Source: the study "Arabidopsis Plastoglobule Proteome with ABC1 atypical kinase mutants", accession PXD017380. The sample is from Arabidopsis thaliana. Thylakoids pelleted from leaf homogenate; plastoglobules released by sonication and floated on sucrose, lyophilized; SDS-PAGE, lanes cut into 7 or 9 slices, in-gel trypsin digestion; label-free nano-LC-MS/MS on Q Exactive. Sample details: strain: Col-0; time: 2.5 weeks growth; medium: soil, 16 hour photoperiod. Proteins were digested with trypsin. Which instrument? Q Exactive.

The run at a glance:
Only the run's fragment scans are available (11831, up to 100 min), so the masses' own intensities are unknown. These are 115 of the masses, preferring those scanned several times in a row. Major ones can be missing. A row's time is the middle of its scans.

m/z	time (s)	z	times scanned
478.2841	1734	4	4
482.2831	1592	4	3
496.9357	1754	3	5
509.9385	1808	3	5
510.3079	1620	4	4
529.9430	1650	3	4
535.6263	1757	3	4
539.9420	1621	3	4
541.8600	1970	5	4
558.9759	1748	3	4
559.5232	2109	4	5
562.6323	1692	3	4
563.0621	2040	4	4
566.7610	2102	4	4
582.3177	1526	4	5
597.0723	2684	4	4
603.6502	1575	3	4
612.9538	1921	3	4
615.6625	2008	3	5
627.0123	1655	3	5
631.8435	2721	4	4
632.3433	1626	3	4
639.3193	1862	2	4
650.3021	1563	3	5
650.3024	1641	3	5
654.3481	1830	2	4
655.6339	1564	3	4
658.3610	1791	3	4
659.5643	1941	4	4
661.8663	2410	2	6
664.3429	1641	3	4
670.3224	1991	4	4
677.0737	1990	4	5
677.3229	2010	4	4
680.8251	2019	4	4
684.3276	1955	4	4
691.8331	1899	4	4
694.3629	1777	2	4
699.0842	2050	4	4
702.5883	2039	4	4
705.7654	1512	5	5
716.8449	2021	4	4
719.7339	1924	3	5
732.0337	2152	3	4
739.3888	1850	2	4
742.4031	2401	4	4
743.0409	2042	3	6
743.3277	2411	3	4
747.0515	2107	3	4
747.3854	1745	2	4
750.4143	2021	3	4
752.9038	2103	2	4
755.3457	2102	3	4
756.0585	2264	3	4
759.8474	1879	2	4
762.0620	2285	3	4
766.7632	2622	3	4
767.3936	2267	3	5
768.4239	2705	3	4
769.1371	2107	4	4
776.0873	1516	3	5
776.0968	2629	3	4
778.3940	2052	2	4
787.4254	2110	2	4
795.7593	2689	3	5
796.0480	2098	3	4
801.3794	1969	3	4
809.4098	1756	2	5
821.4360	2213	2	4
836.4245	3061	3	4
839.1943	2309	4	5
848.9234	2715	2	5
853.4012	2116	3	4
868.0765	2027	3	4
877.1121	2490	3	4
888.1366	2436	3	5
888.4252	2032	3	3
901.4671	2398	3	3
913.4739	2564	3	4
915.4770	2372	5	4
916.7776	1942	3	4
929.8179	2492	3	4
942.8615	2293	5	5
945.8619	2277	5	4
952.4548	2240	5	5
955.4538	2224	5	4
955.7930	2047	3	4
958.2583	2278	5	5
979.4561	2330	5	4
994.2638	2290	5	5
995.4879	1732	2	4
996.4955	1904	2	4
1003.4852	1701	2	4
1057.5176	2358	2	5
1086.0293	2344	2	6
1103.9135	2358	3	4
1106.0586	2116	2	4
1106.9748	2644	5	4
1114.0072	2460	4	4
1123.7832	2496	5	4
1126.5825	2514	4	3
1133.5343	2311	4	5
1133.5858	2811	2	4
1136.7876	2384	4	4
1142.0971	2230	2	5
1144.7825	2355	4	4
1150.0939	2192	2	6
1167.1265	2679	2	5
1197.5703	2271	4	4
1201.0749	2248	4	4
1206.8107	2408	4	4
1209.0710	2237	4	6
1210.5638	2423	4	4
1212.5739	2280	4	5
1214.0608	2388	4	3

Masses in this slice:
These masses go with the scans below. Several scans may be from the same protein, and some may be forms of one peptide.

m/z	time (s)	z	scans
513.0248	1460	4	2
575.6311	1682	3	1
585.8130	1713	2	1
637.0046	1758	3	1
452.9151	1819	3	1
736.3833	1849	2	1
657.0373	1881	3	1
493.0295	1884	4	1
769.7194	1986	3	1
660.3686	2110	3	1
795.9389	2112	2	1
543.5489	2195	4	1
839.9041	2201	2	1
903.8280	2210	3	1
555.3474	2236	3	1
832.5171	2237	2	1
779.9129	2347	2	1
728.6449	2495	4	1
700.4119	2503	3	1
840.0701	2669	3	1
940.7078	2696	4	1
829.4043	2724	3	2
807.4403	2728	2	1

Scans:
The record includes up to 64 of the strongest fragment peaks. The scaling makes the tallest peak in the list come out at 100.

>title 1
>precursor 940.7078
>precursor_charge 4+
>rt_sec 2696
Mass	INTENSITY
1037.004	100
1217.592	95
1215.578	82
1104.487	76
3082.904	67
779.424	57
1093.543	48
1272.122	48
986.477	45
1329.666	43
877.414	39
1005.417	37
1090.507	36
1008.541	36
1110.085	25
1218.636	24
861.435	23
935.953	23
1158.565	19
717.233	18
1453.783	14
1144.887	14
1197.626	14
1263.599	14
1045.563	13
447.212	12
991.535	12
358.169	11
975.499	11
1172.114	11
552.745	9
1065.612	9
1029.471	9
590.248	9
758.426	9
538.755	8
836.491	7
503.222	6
Candidate: SKDSGDGTEQVLLDELTTFNDYIKDNGPFINGEK [probable]
Source protein: Glutathione S-transferase DHAR3, chloroplastic (DHAR3, Q8LE52)
Fragment assignments: y4 (447.21), y8 (861.44), y9 (975.50), y10 (1090.51), y16^2 (935.95), y17^2 (986.48), y18^2 (1037.00), y19^2 (1093.54), y21^2 (1215.58), y22^2 (1272.12), b6 (590.25), b10 (1005.42), b11 (1104.49), b11^2 (552.75), y22-17^2 (1263.60)

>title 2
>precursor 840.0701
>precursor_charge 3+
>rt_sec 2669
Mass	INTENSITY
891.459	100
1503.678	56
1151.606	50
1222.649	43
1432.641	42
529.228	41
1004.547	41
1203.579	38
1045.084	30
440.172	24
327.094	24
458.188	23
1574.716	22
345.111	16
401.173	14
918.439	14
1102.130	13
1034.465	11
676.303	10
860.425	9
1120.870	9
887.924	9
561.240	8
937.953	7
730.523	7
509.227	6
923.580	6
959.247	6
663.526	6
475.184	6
Candidate: GIDDIMVSLAANDGIDW[Dioxidation]FDYKK [outside chance]
Source protein: Ferredoxin--NADP reductase, leaf isozyme 2, chloroplastic (LFNR2, Q8W493), if the peptide is right
Fragment assignments: y6 (918.44), y9 (1203.58), y11 (1432.64), y12 (1503.68), y13 (1574.72), y15^2 (887.92), b4 (401.17), int(DDIM) (475.18)

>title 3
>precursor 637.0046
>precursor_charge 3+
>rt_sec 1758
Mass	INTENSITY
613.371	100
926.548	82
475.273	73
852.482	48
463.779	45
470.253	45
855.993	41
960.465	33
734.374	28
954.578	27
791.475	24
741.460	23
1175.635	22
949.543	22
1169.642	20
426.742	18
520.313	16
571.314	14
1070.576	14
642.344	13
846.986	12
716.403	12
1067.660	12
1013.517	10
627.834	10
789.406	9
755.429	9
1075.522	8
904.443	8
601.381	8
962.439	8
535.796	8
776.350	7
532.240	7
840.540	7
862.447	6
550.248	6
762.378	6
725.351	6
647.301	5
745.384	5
Candidate: ALEEKYPEPPLATPPEK [probable]
Source protein: Glutathione S-transferase DHAR3, chloroplastic (DHAR3, Q8LE52)
Fragment assignments: y4 (470.25), y6 (642.34), y7 (755.43), y8 (852.48), y8^2 (426.74), y9 (949.54), y9^2 (475.27), y11 (1175.64), b5 (571.31), b6 (734.37), b8 (960.47), y14-18^2 (789.41), int(EEKY) (550.25)

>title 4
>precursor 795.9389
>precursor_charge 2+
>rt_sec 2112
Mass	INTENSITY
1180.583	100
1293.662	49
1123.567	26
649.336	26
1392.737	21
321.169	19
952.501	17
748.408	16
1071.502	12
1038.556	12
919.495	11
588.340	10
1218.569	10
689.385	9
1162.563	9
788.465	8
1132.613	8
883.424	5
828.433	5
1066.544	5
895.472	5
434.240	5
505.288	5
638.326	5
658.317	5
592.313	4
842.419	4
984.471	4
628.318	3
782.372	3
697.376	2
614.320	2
Candidate: VVVLGGNGFVGSAIC[Propionamide]K [favoured]
Source protein: Uncharacterized protein At1g32220, chloroplastic (At1g32220, Q9FVR6), if the peptide is right
Fragment assignments: y3 (434.24), y4 (505.29), y5 (592.31), y6 (649.34), y7 (748.41), y8 (895.47), y9 (952.50), y10 (1066.54), y11 (1123.57), y12 (1180.58), y13 (1293.66), y14 (1392.74), y12-18 (1162.56), y13-18^2 (638.33)

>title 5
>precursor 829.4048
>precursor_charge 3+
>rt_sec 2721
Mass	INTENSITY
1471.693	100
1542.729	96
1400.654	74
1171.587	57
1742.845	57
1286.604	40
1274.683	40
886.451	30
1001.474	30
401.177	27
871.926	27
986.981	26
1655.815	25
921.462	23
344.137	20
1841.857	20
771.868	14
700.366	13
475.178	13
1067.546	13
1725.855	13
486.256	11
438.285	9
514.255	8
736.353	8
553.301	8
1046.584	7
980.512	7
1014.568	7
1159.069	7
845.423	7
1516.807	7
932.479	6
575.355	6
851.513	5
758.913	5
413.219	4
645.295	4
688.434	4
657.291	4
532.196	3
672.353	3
Candidate: GIDDIMVSLAANDGIDWFDYKK [secure]
Source protein: Ferredoxin--NADP reductase, leaf isozyme 2, chloroplastic (LFNR2, Q8W493)
Fragment assignments: y4 (553.30), y5 (700.37), y6 (886.45), y7 (1001.47), y9 (1171.59), y10 (1286.60), y11 (1400.65), y12 (1471.69), y12^2 (736.35), y13 (1542.73), y13^2 (771.87), y14 (1655.82), y15 (1742.85), y15^2 (871.93), y16^2 (921.46), y17^2 (986.98), b5 (514.26), b6 (645.30), a5 (486.26)

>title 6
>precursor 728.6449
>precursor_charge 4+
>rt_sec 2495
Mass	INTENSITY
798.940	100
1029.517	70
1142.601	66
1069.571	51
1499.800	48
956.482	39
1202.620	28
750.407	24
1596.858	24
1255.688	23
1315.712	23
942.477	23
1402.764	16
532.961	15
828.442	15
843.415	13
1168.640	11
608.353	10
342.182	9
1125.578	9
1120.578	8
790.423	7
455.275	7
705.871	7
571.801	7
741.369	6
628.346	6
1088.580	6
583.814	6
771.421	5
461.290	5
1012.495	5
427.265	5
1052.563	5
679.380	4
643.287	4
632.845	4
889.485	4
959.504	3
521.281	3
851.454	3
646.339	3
Candidate: FVLITVHDYNLPPFILSNGYFTGKR [secure]
Source protein: Uncharacterized protein At1g32220, chloroplastic (At1g32220, Q9FVR6)
Fragment assignments: y4 (461.29), y5 (608.35), y6 (771.42), y7 (828.44), y8 (942.48), y9 (1029.52), y10 (1142.60), y10^2 (571.80), y11 (1255.69), y11^2 (628.35), y12 (1402.76), y13 (1499.80), y13^2 (750.41), y14 (1596.86), y14^2 (798.94), y14^3 (532.96), y22^3 (851.45), b9 (1088.58), b10 (1202.62), b11 (1315.71), y9-17 (1012.50), y10-17 (1125.58), y14-17^2 (790.42), int(PPF) (342.18)

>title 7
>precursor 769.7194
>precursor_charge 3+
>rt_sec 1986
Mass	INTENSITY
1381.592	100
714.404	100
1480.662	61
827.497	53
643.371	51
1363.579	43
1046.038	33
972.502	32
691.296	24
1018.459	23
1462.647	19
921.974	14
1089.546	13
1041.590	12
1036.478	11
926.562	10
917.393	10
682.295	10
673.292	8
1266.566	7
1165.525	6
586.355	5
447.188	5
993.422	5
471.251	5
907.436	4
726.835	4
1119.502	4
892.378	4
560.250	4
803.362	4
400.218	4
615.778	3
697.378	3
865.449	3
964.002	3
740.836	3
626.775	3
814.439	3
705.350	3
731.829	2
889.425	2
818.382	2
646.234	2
Candidate: ESFTNTRAETEDVIAGWRPK [secure]
Source protein: Glutathione S-transferase DHAR3, chloroplastic (DHAR3, Q8LE52)
Fragment assignments: y4 (586.36), y5 (643.37), y6 (714.40), y7 (827.50), y8 (926.56), y9 (1041.59), y14^2 (814.44), y16^2 (921.97), y17^2 (972.50), y18^2 (1046.04), y19^2 (1089.55), b8 (907.44), b9 (1036.48), b11 (1266.57), b12 (1381.59), b12^2 (691.30), b13 (1480.66), b13^2 (740.84), y6-17 (697.38), y17-17^2 (964.00), b4-18 (447.19), b7-18 (818.38), b8-18 (889.43), b9-18 (1018.46), b10-18 (1119.50), b10-18^2 (560.25), b12-18 (1363.58), b12-18^2 (682.30), b13-18 (1462.65), b13-18^2 (731.83), int(AGWR) (471.25)

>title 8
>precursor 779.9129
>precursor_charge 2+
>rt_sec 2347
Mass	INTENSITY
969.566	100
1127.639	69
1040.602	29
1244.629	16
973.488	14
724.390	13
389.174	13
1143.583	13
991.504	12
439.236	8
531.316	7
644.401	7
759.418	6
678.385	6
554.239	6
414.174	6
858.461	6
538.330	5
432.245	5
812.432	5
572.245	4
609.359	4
Candidate: SASWSAPIDIVADVK [secure]
Source protein: Uncharacterized protein At1g32220, chloroplastic (At1g32220, Q9FVR6)
Fragment assignments: y4 (432.25), y5 (531.32), y6 (644.40), y9 (969.57), y10 (1040.60), y11 (1127.64), b6-18 (572.25), int(PIDIVA) (609.36)

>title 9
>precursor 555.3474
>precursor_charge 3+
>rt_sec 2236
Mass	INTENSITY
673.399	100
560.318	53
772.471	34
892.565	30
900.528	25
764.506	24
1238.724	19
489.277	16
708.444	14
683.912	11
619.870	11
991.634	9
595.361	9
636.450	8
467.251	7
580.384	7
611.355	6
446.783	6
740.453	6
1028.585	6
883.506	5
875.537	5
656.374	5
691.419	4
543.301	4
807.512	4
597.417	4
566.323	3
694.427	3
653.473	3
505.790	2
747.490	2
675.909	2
Candidate: ALIKPLQQVLANSLR [secure]
Source protein: ACT domain-containing protein ACR11 (ACR11, Q9FZ47)
Fragment assignments: y4 (489.28), y5 (560.32), y6 (673.40), y7 (772.47), y8 (900.53), y9 (1028.59), y11 (1238.72), y11^2 (619.87), y12^2 (683.91), y13^2 (740.45), b6 (636.45), b7 (764.51), b8 (892.57), b8^2 (446.78), b9 (991.63), y6-17 (656.37), y8-17 (883.51), y9-18^2 (505.79), y11-17^2 (611.36), b7-17 (747.49), b8-17 (875.54)

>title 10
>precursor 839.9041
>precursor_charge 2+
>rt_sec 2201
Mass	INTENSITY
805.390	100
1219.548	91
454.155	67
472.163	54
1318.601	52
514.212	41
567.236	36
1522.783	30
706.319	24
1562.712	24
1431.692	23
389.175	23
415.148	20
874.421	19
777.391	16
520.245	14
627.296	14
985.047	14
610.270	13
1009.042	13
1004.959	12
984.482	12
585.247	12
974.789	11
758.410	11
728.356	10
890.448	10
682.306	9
Candidate: FDEKWVPDSDVITQ [probable]
Source protein: Glutathione S-transferase DHAR3, chloroplastic (DHAR3, Q8LE52)
Fragment assignments: y8 (874.42), b4 (520.25), b5 (706.32), b6 (805.39), b10 (1219.55), b10^2 (610.27), b11 (1318.60), b12 (1431.69), int(PDSD) (415.15)

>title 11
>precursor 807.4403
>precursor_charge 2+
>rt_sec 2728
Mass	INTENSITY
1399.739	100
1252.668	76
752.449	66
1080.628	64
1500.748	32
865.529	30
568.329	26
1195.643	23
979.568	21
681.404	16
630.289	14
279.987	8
Candidate: ITFGDTNLAIFRVF [secure]
Source protein: hypothetical protein (AT9943_LOCUS7317, A0A7G2EBX1)
Fragment assignments: y4 (568.33), y5 (681.40), y6 (752.45), y7 (865.53), y8 (979.57), y9 (1080.63), y10 (1195.64), y11 (1252.67), y12 (1399.74)

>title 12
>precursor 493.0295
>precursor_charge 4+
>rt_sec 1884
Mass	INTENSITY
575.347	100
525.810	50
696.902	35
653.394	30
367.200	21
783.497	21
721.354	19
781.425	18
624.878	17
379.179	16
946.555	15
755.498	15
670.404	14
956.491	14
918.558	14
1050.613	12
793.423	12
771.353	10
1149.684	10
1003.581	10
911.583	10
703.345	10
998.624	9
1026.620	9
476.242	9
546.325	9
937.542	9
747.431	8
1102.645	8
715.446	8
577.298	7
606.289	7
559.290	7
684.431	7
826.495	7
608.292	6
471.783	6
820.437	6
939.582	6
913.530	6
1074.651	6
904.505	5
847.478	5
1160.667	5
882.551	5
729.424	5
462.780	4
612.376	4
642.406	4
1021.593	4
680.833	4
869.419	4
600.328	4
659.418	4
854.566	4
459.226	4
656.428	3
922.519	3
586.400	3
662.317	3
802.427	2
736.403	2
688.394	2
Candidate: SKYPTSGVVLRPGFIYGK [secure]
Source protein: Uncharacterized protein At1g32220, chloroplastic (At1g32220, Q9FVR6)
Fragment assignments: y3 (367.20), y7 (781.43), y8 (937.54), y9 (1050.61), y9^2 (525.81), y10 (1149.68), y10^2 (575.35), y11^2 (624.88), y12^2 (653.39), y13^2 (696.90), y14^2 (747.43), b5 (577.30), b7 (721.35), y13-17^2 (688.39), b4-17 (459.23), b5-18 (559.29), b7-18 (703.35), b14-18^2 (736.40)

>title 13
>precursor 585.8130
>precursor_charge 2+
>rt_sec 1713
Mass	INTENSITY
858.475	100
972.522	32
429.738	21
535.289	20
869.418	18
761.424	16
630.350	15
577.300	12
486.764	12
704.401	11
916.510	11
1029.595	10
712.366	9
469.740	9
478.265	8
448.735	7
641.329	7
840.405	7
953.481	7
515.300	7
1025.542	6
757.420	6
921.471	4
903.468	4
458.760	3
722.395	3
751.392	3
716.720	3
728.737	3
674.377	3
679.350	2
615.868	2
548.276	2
Candidate: TPNPGPEFIAK [secure]
Source protein: Chloroplastic lipocalin (CHL, Q9STS7)
Fragment assignments: y6 (704.40), y7 (761.42), y8 (858.48), y8^2 (429.74), y9 (972.52), y9^2 (486.76), y10^2 (535.29), b8 (840.41), b9 (953.48), parent-17^2 (577.30), int(PGPEFI) (641.33)

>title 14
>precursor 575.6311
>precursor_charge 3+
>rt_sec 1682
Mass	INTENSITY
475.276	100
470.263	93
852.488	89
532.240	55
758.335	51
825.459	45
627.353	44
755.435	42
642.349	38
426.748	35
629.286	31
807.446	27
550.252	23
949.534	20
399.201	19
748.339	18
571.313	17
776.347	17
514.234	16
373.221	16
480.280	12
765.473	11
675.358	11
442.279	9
Relative to scan 3, this peptide measures about 184.12 Da lighter. The peaks in common include scan 3's y4, y6, y7, y8, y8^2, y9 and y9^2. Moved by the same mass: scan 3's b6 to 550.25 (b4 here), b8 to 776.35 (b6 here).
Candidate: EEKYPEPPLATPPEK [secure]
Source protein: Glutathione S-transferase DHAR3, chloroplastic (DHAR3, Q8LE52)
Fragment assignments: y4 (470.26), y5 (571.31), y6 (642.35), y7 (755.44), y8 (852.49), y8^2 (426.75), y9 (949.53), y9^2 (475.28), b4 (550.25), b6 (776.35), b4-18 (532.24), b6-18 (758.34)

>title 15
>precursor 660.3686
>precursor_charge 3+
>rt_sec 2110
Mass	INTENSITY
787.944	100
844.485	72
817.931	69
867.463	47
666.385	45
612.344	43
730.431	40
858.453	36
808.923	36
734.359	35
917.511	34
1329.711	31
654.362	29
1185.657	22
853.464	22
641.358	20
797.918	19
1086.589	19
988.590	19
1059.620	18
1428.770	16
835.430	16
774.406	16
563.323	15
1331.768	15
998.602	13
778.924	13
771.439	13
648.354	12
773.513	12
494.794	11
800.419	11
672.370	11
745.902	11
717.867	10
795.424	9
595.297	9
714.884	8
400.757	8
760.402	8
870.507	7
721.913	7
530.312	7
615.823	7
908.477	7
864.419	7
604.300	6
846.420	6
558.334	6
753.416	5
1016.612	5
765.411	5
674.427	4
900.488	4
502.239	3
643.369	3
Candidate: GSFLDKSEVTDRVLSVVK [secure]
Source protein: Acyl carrier protein 2, mitochondrial (MTACP2, O80800)
Fragment assignments: y9 (1016.61), y10^2 (558.33), y12 (1331.77), y12^2 (666.39), y13^2 (730.43), y14^2 (787.94), y15^2 (844.49), y15^3 (563.32), y17^3 (641.36), b8 (864.42), b13^2 (717.87), b14^2 (774.41), b15^2 (817.93), b16^2 (867.46), y9-18 (998.60), y13-17^2 (721.91), b5-18 (502.24), b14-18^2 (765.41), b15-18^2 (808.92), b16-18^2 (858.45), b17-17^2 (908.48), parent-18^3 (654.36)

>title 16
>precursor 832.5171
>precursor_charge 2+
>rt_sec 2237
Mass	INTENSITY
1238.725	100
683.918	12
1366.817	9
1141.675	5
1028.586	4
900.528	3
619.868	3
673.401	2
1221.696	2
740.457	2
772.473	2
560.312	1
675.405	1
Same neutral mass as scan 9, at another charge and at about the same time. Shared peaks include that scan's y6, y7, y8, y9, y11, y11^2, y12^2 and y13^2.
Candidate: ALIKPLQQVLANSLR [secure]
Source protein: ACT domain-containing protein ACR11 (ACR11, Q9FZ47)
Fragment assignments: y5 (560.31), y6 (673.40), y7 (772.47), y8 (900.53), y9 (1028.59), y10 (1141.68), y11 (1238.73), y11^2 (619.87), y12 (1366.82), y12^2 (683.92), y13^2 (740.46), y11-17 (1221.70), y12-17^2 (675.41)

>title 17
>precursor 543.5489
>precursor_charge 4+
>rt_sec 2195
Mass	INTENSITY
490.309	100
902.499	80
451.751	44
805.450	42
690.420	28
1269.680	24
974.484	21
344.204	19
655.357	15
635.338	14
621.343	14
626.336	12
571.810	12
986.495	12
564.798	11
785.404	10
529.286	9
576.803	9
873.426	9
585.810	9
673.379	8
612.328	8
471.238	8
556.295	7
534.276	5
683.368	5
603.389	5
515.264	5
Candidate: IALGHYKNWSVPDSLPFVK [probable]
Source protein: Glutathione S-transferase DHAR3, chloroplastic (DHAR3, Q8LE52)
Fragment assignments: y4 (490.31), y5 (603.39), y6 (690.42), y7 (805.45), y8 (902.50), y8^2 (451.75), b6 (655.36), b10^2 (585.81), b11 (1269.68), b11^2 (635.34), b10-18^2 (576.80), b11-18^2 (626.34), int(LGHY) (471.24)

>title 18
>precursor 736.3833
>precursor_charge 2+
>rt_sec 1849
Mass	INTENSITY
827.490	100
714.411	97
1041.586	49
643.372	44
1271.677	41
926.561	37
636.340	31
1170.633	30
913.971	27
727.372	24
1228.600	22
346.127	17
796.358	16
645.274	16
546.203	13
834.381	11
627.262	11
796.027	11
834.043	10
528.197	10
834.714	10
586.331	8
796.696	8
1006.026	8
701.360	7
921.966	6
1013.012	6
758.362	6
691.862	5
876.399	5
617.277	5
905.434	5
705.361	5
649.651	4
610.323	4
Relative to scan 7, the neutral mass is about 835.38 Da lighter. The peaks in common include that scan's y5, y6, y7, y8 and y9. Shifted by that mass: that scan's b12 to 546.20 (b5 here), b13 to 645.27 (b6 here).
Candidate: AETEDVIAGWRPK [secure]
Source protein: Glutathione S-transferase DHAR3, chloroplastic (DHAR3, Q8LE52)
Fragment assignments: y5 (643.37), y6 (714.41), y7 (827.49), y8 (926.56), y9 (1041.59), y10 (1170.63), y11 (1271.68), y11^2 (636.34), b5 (546.20), b6 (645.27), b7 (758.36), b11 (1228.60), y12-18^2 (691.86), b5-18 (528.20), b6-18 (627.26), a6 (617.28), parent-18^2 (727.37), int(TED) (346.13)

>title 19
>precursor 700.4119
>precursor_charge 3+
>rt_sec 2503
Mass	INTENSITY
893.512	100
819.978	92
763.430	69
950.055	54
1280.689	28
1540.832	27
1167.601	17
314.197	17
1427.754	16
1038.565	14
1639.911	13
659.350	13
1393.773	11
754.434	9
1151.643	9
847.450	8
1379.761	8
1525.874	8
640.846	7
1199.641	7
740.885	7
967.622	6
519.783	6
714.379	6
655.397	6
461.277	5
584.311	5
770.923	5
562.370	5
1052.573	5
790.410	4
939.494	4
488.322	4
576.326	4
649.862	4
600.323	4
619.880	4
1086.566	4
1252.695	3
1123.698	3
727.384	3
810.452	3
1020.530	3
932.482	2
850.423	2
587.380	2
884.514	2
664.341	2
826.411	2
Candidate: SLLFIESADRPGLLVELVK [secure]
Source protein: ACT domain-containing protein ACR11 (ACR11, Q9FZ47)
Fragment assignments: y5 (587.38), y9 (967.62), y10^2 (562.37), y11^2 (619.88), y12^2 (655.40), y14 (1525.87), y14^2 (763.43), y15^2 (819.98), y16^2 (893.51), y17^2 (950.06), b4 (461.28), y14-18^2 (754.43), y16-18^2 (884.51)

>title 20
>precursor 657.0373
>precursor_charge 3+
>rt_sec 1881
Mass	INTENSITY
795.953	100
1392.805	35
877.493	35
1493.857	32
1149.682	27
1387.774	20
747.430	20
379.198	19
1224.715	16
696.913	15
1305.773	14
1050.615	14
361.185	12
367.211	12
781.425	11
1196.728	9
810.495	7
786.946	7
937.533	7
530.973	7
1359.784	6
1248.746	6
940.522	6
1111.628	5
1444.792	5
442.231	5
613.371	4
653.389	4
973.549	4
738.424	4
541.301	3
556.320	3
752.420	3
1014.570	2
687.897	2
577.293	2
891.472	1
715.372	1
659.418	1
Same neutral mass as scan 12, in a different charge state and at about the same time. Shared peaks include scan 12's b5, y7, y8, y9, y10, y12^2, y13^2 and y14^2.
Candidate: SKYPTSGVVLRPGFIYGK [secure]
Source protein: Uncharacterized protein At1g32220, chloroplastic (At1g32220, Q9FVR6)
Fragment assignments: y7 (781.43), y8 (937.53), y9 (1050.62), y10 (1149.68), y11 (1248.75), y12 (1305.77), y12^2 (653.39), y13 (1392.81), y13^2 (696.91), y14 (1493.86), y14^2 (747.43), y15^2 (795.95), y15^3 (530.97), y16^2 (877.49), b3 (379.20), b5 (577.29), b7^2 (361.19), y13-18^2 (687.90), y14-18^2 (738.42), y15-18^2 (786.95), b10-18 (1014.57), int(PTSGV) (442.23), int(PTSGVV) (541.30)

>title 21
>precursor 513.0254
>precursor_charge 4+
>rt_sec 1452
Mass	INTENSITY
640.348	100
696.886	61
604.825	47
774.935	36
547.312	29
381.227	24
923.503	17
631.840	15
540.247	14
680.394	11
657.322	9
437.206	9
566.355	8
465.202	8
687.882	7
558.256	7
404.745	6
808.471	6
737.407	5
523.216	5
Candidate: EGQSVGVIADGIDKNGKPHK [secure]
Source protein: Ferredoxin--NADP reductase, leaf isozyme 2, chloroplastic (LFNR2, Q8W493)
Fragment assignments: y3 (381.23), y6 (680.39), y7 (808.47), y7^2 (404.75), y8 (923.50), y10^2 (547.31), y11^2 (604.83), y12^2 (640.35), y13^2 (696.89), y15^2 (774.94), b6 (558.26), b7 (657.32), y12-17^2 (631.84), y13-18^2 (687.88), y14-18^2 (737.41), b6-18 (540.25)

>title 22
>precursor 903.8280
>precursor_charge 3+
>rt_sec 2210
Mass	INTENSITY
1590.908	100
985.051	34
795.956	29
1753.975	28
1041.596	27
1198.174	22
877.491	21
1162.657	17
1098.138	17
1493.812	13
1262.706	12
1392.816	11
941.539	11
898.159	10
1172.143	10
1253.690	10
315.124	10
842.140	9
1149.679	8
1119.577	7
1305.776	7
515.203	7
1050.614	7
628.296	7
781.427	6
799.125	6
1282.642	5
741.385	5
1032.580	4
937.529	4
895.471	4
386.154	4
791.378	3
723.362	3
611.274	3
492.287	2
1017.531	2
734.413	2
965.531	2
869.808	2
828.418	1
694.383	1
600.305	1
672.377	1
Against scan 20, the neutral mass is about 740.37 Da heavier. The peaks in common include that scan's y7, y8, y9, y10, y12, y13, y15^2 and y16^2. Shifted by that mass: scan 20's b3 to 1119.58 (b10 here).
Candidate: NAEAELLSKYPTSGVVLRPGFIYGK [secure]
Source protein: Uncharacterized protein At1g32220, chloroplastic (At1g32220, Q9FVR6)
Fragment assignments: y7 (781.43), y8 (937.53), y9 (1050.61), y10 (1149.68), y12 (1305.78), y13 (1392.82), y15 (1590.91), y15^2 (795.96), y16 (1753.98), y16^2 (877.49), y17^2 (941.54), y18^2 (985.05), y19^2 (1041.60), y20^2 (1098.14), y21^2 (1162.66), y22^2 (1198.17), y22^3 (799.13), y23^2 (1262.71), y23^3 (842.14), b6 (628.30), b7 (741.39), b8 (828.42), b10 (1119.58), b22^2 (1172.14), b23^2 (1253.69), y19-18^2 (1032.58), b6-17 (611.27), b7-18 (723.36), b11-17^2 (600.31), parent-17^3 (898.16), int(LSKY) (492.29)

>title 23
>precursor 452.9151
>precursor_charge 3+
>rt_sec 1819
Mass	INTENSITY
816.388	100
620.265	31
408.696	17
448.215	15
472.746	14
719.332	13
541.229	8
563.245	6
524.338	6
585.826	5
Candidate: WLLKPVGDGDTR [secure]
Source protein: hypothetical protein (AT9943_LOCUS7317, A0A7G2EBX1)
Fragment assignments: y4 (448.22), y5 (563.25), y6 (620.27), y7 (719.33), y8 (816.39), y8^2 (408.70), y9^2 (472.75), y11^2 (585.83), int(PVGDGD) (541.23)

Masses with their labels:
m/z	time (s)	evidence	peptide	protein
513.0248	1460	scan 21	EGQSVGVIADGIDKNGKPHK	LFNR2
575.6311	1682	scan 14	EEKYPEPPLATPPEK	DHAR3
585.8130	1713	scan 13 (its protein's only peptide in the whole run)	TPNPGPEFIAK	CHL (rests on one peptide)
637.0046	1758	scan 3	ALEEKYPEPPLATPPEK	DHAR3
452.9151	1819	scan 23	WLLKPVGDGDTR	hypothetical protein (A0A7G2EBX1)
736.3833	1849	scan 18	AETEDVIAGWRPK	DHAR3
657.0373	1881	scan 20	SKYPTSGVVLRPGFIYGK	At1g32220
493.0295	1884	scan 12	SKYPTSGVVLRPGFIYGK	At1g32220
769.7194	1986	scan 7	ESFTNTRAETEDVIAGWRPK	DHAR3
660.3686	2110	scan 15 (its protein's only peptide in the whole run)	GSFLDKSEVTDRVLSVVK	MTACP2 (rests on one peptide)
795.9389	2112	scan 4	VVVLGGNGFVGSAIC[Propionamide]K (uncertain)	At1g32220, if the peptide is right
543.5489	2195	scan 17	IALGHYKNWSVPDSLPFVK	DHAR3
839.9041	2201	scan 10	FDEKWVPDSDVITQ	DHAR3
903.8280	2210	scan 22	NAEAELLSKYPTSGVVLRPGFIYGK	At1g32220
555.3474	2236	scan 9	ALIKPLQQVLANSLR	ACR11
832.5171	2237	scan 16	ALIKPLQQVLANSLR	ACR11
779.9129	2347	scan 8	SASWSAPIDIVADVK	At1g32220
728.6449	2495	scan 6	FVLITVHDYNLPPFILSNGYFTGKR	At1g32220
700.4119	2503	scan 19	SLLFIESADRPGLLVELVK	ACR11
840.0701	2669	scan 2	GIDDIMVSLAANDGIDW[Dioxidation]FDYKK (only a guess)	LFNR2, if the peptide is right
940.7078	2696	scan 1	SKDSGDGTEQVLLDELTTFNDYIKDNGPFINGEK	DHAR3
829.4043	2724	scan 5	GIDDIMVSLAANDGIDWFDYKK	LFNR2
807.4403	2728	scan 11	ITFGDTNLAIFRVF	hypothetical protein (A0A7G2EBX1)

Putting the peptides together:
- Scans 1, 3, 7, 10, 14, 17 and 18: 7 peptides of Glutathione S-transferase DHAR3, chloroplastic (DHAR3, Q8LE52). These scans cover residues 111-141, 158-191, 208-226 and 236-255 of its 258 residues.
- Scans 5 and 21: 2 peptides of Ferredoxin--NADP reductase, leaf isozyme 2, chloroplastic (LFNR2, Q8W493). These scans cover residues 127-146 and 335-356 of its 369 residues. Scan 2 may belong here too.
- Scans 6, 8, 12, 20 and 22: 4 peptides of Uncharacterized protein At1g32220, chloroplastic (At1g32220, Q9FVR6). These scans cover residues 47-61 and 166-215 of its 296 residues. Scan 4 may belong here too.
- Scans 9, 16 and 19: 2 peptides of ACT domain-containing protein ACR11 (ACR11, Q9FZ47). These scans cover residues 212-230 and 263-277 of its 290 residues.
- Scans 11 and 23: 2 peptides of hypothetical protein (AT9943_LOCUS7317, A0A7G2EBX1). These scans cover residues 718-729 and 812-825 of its 840 residues.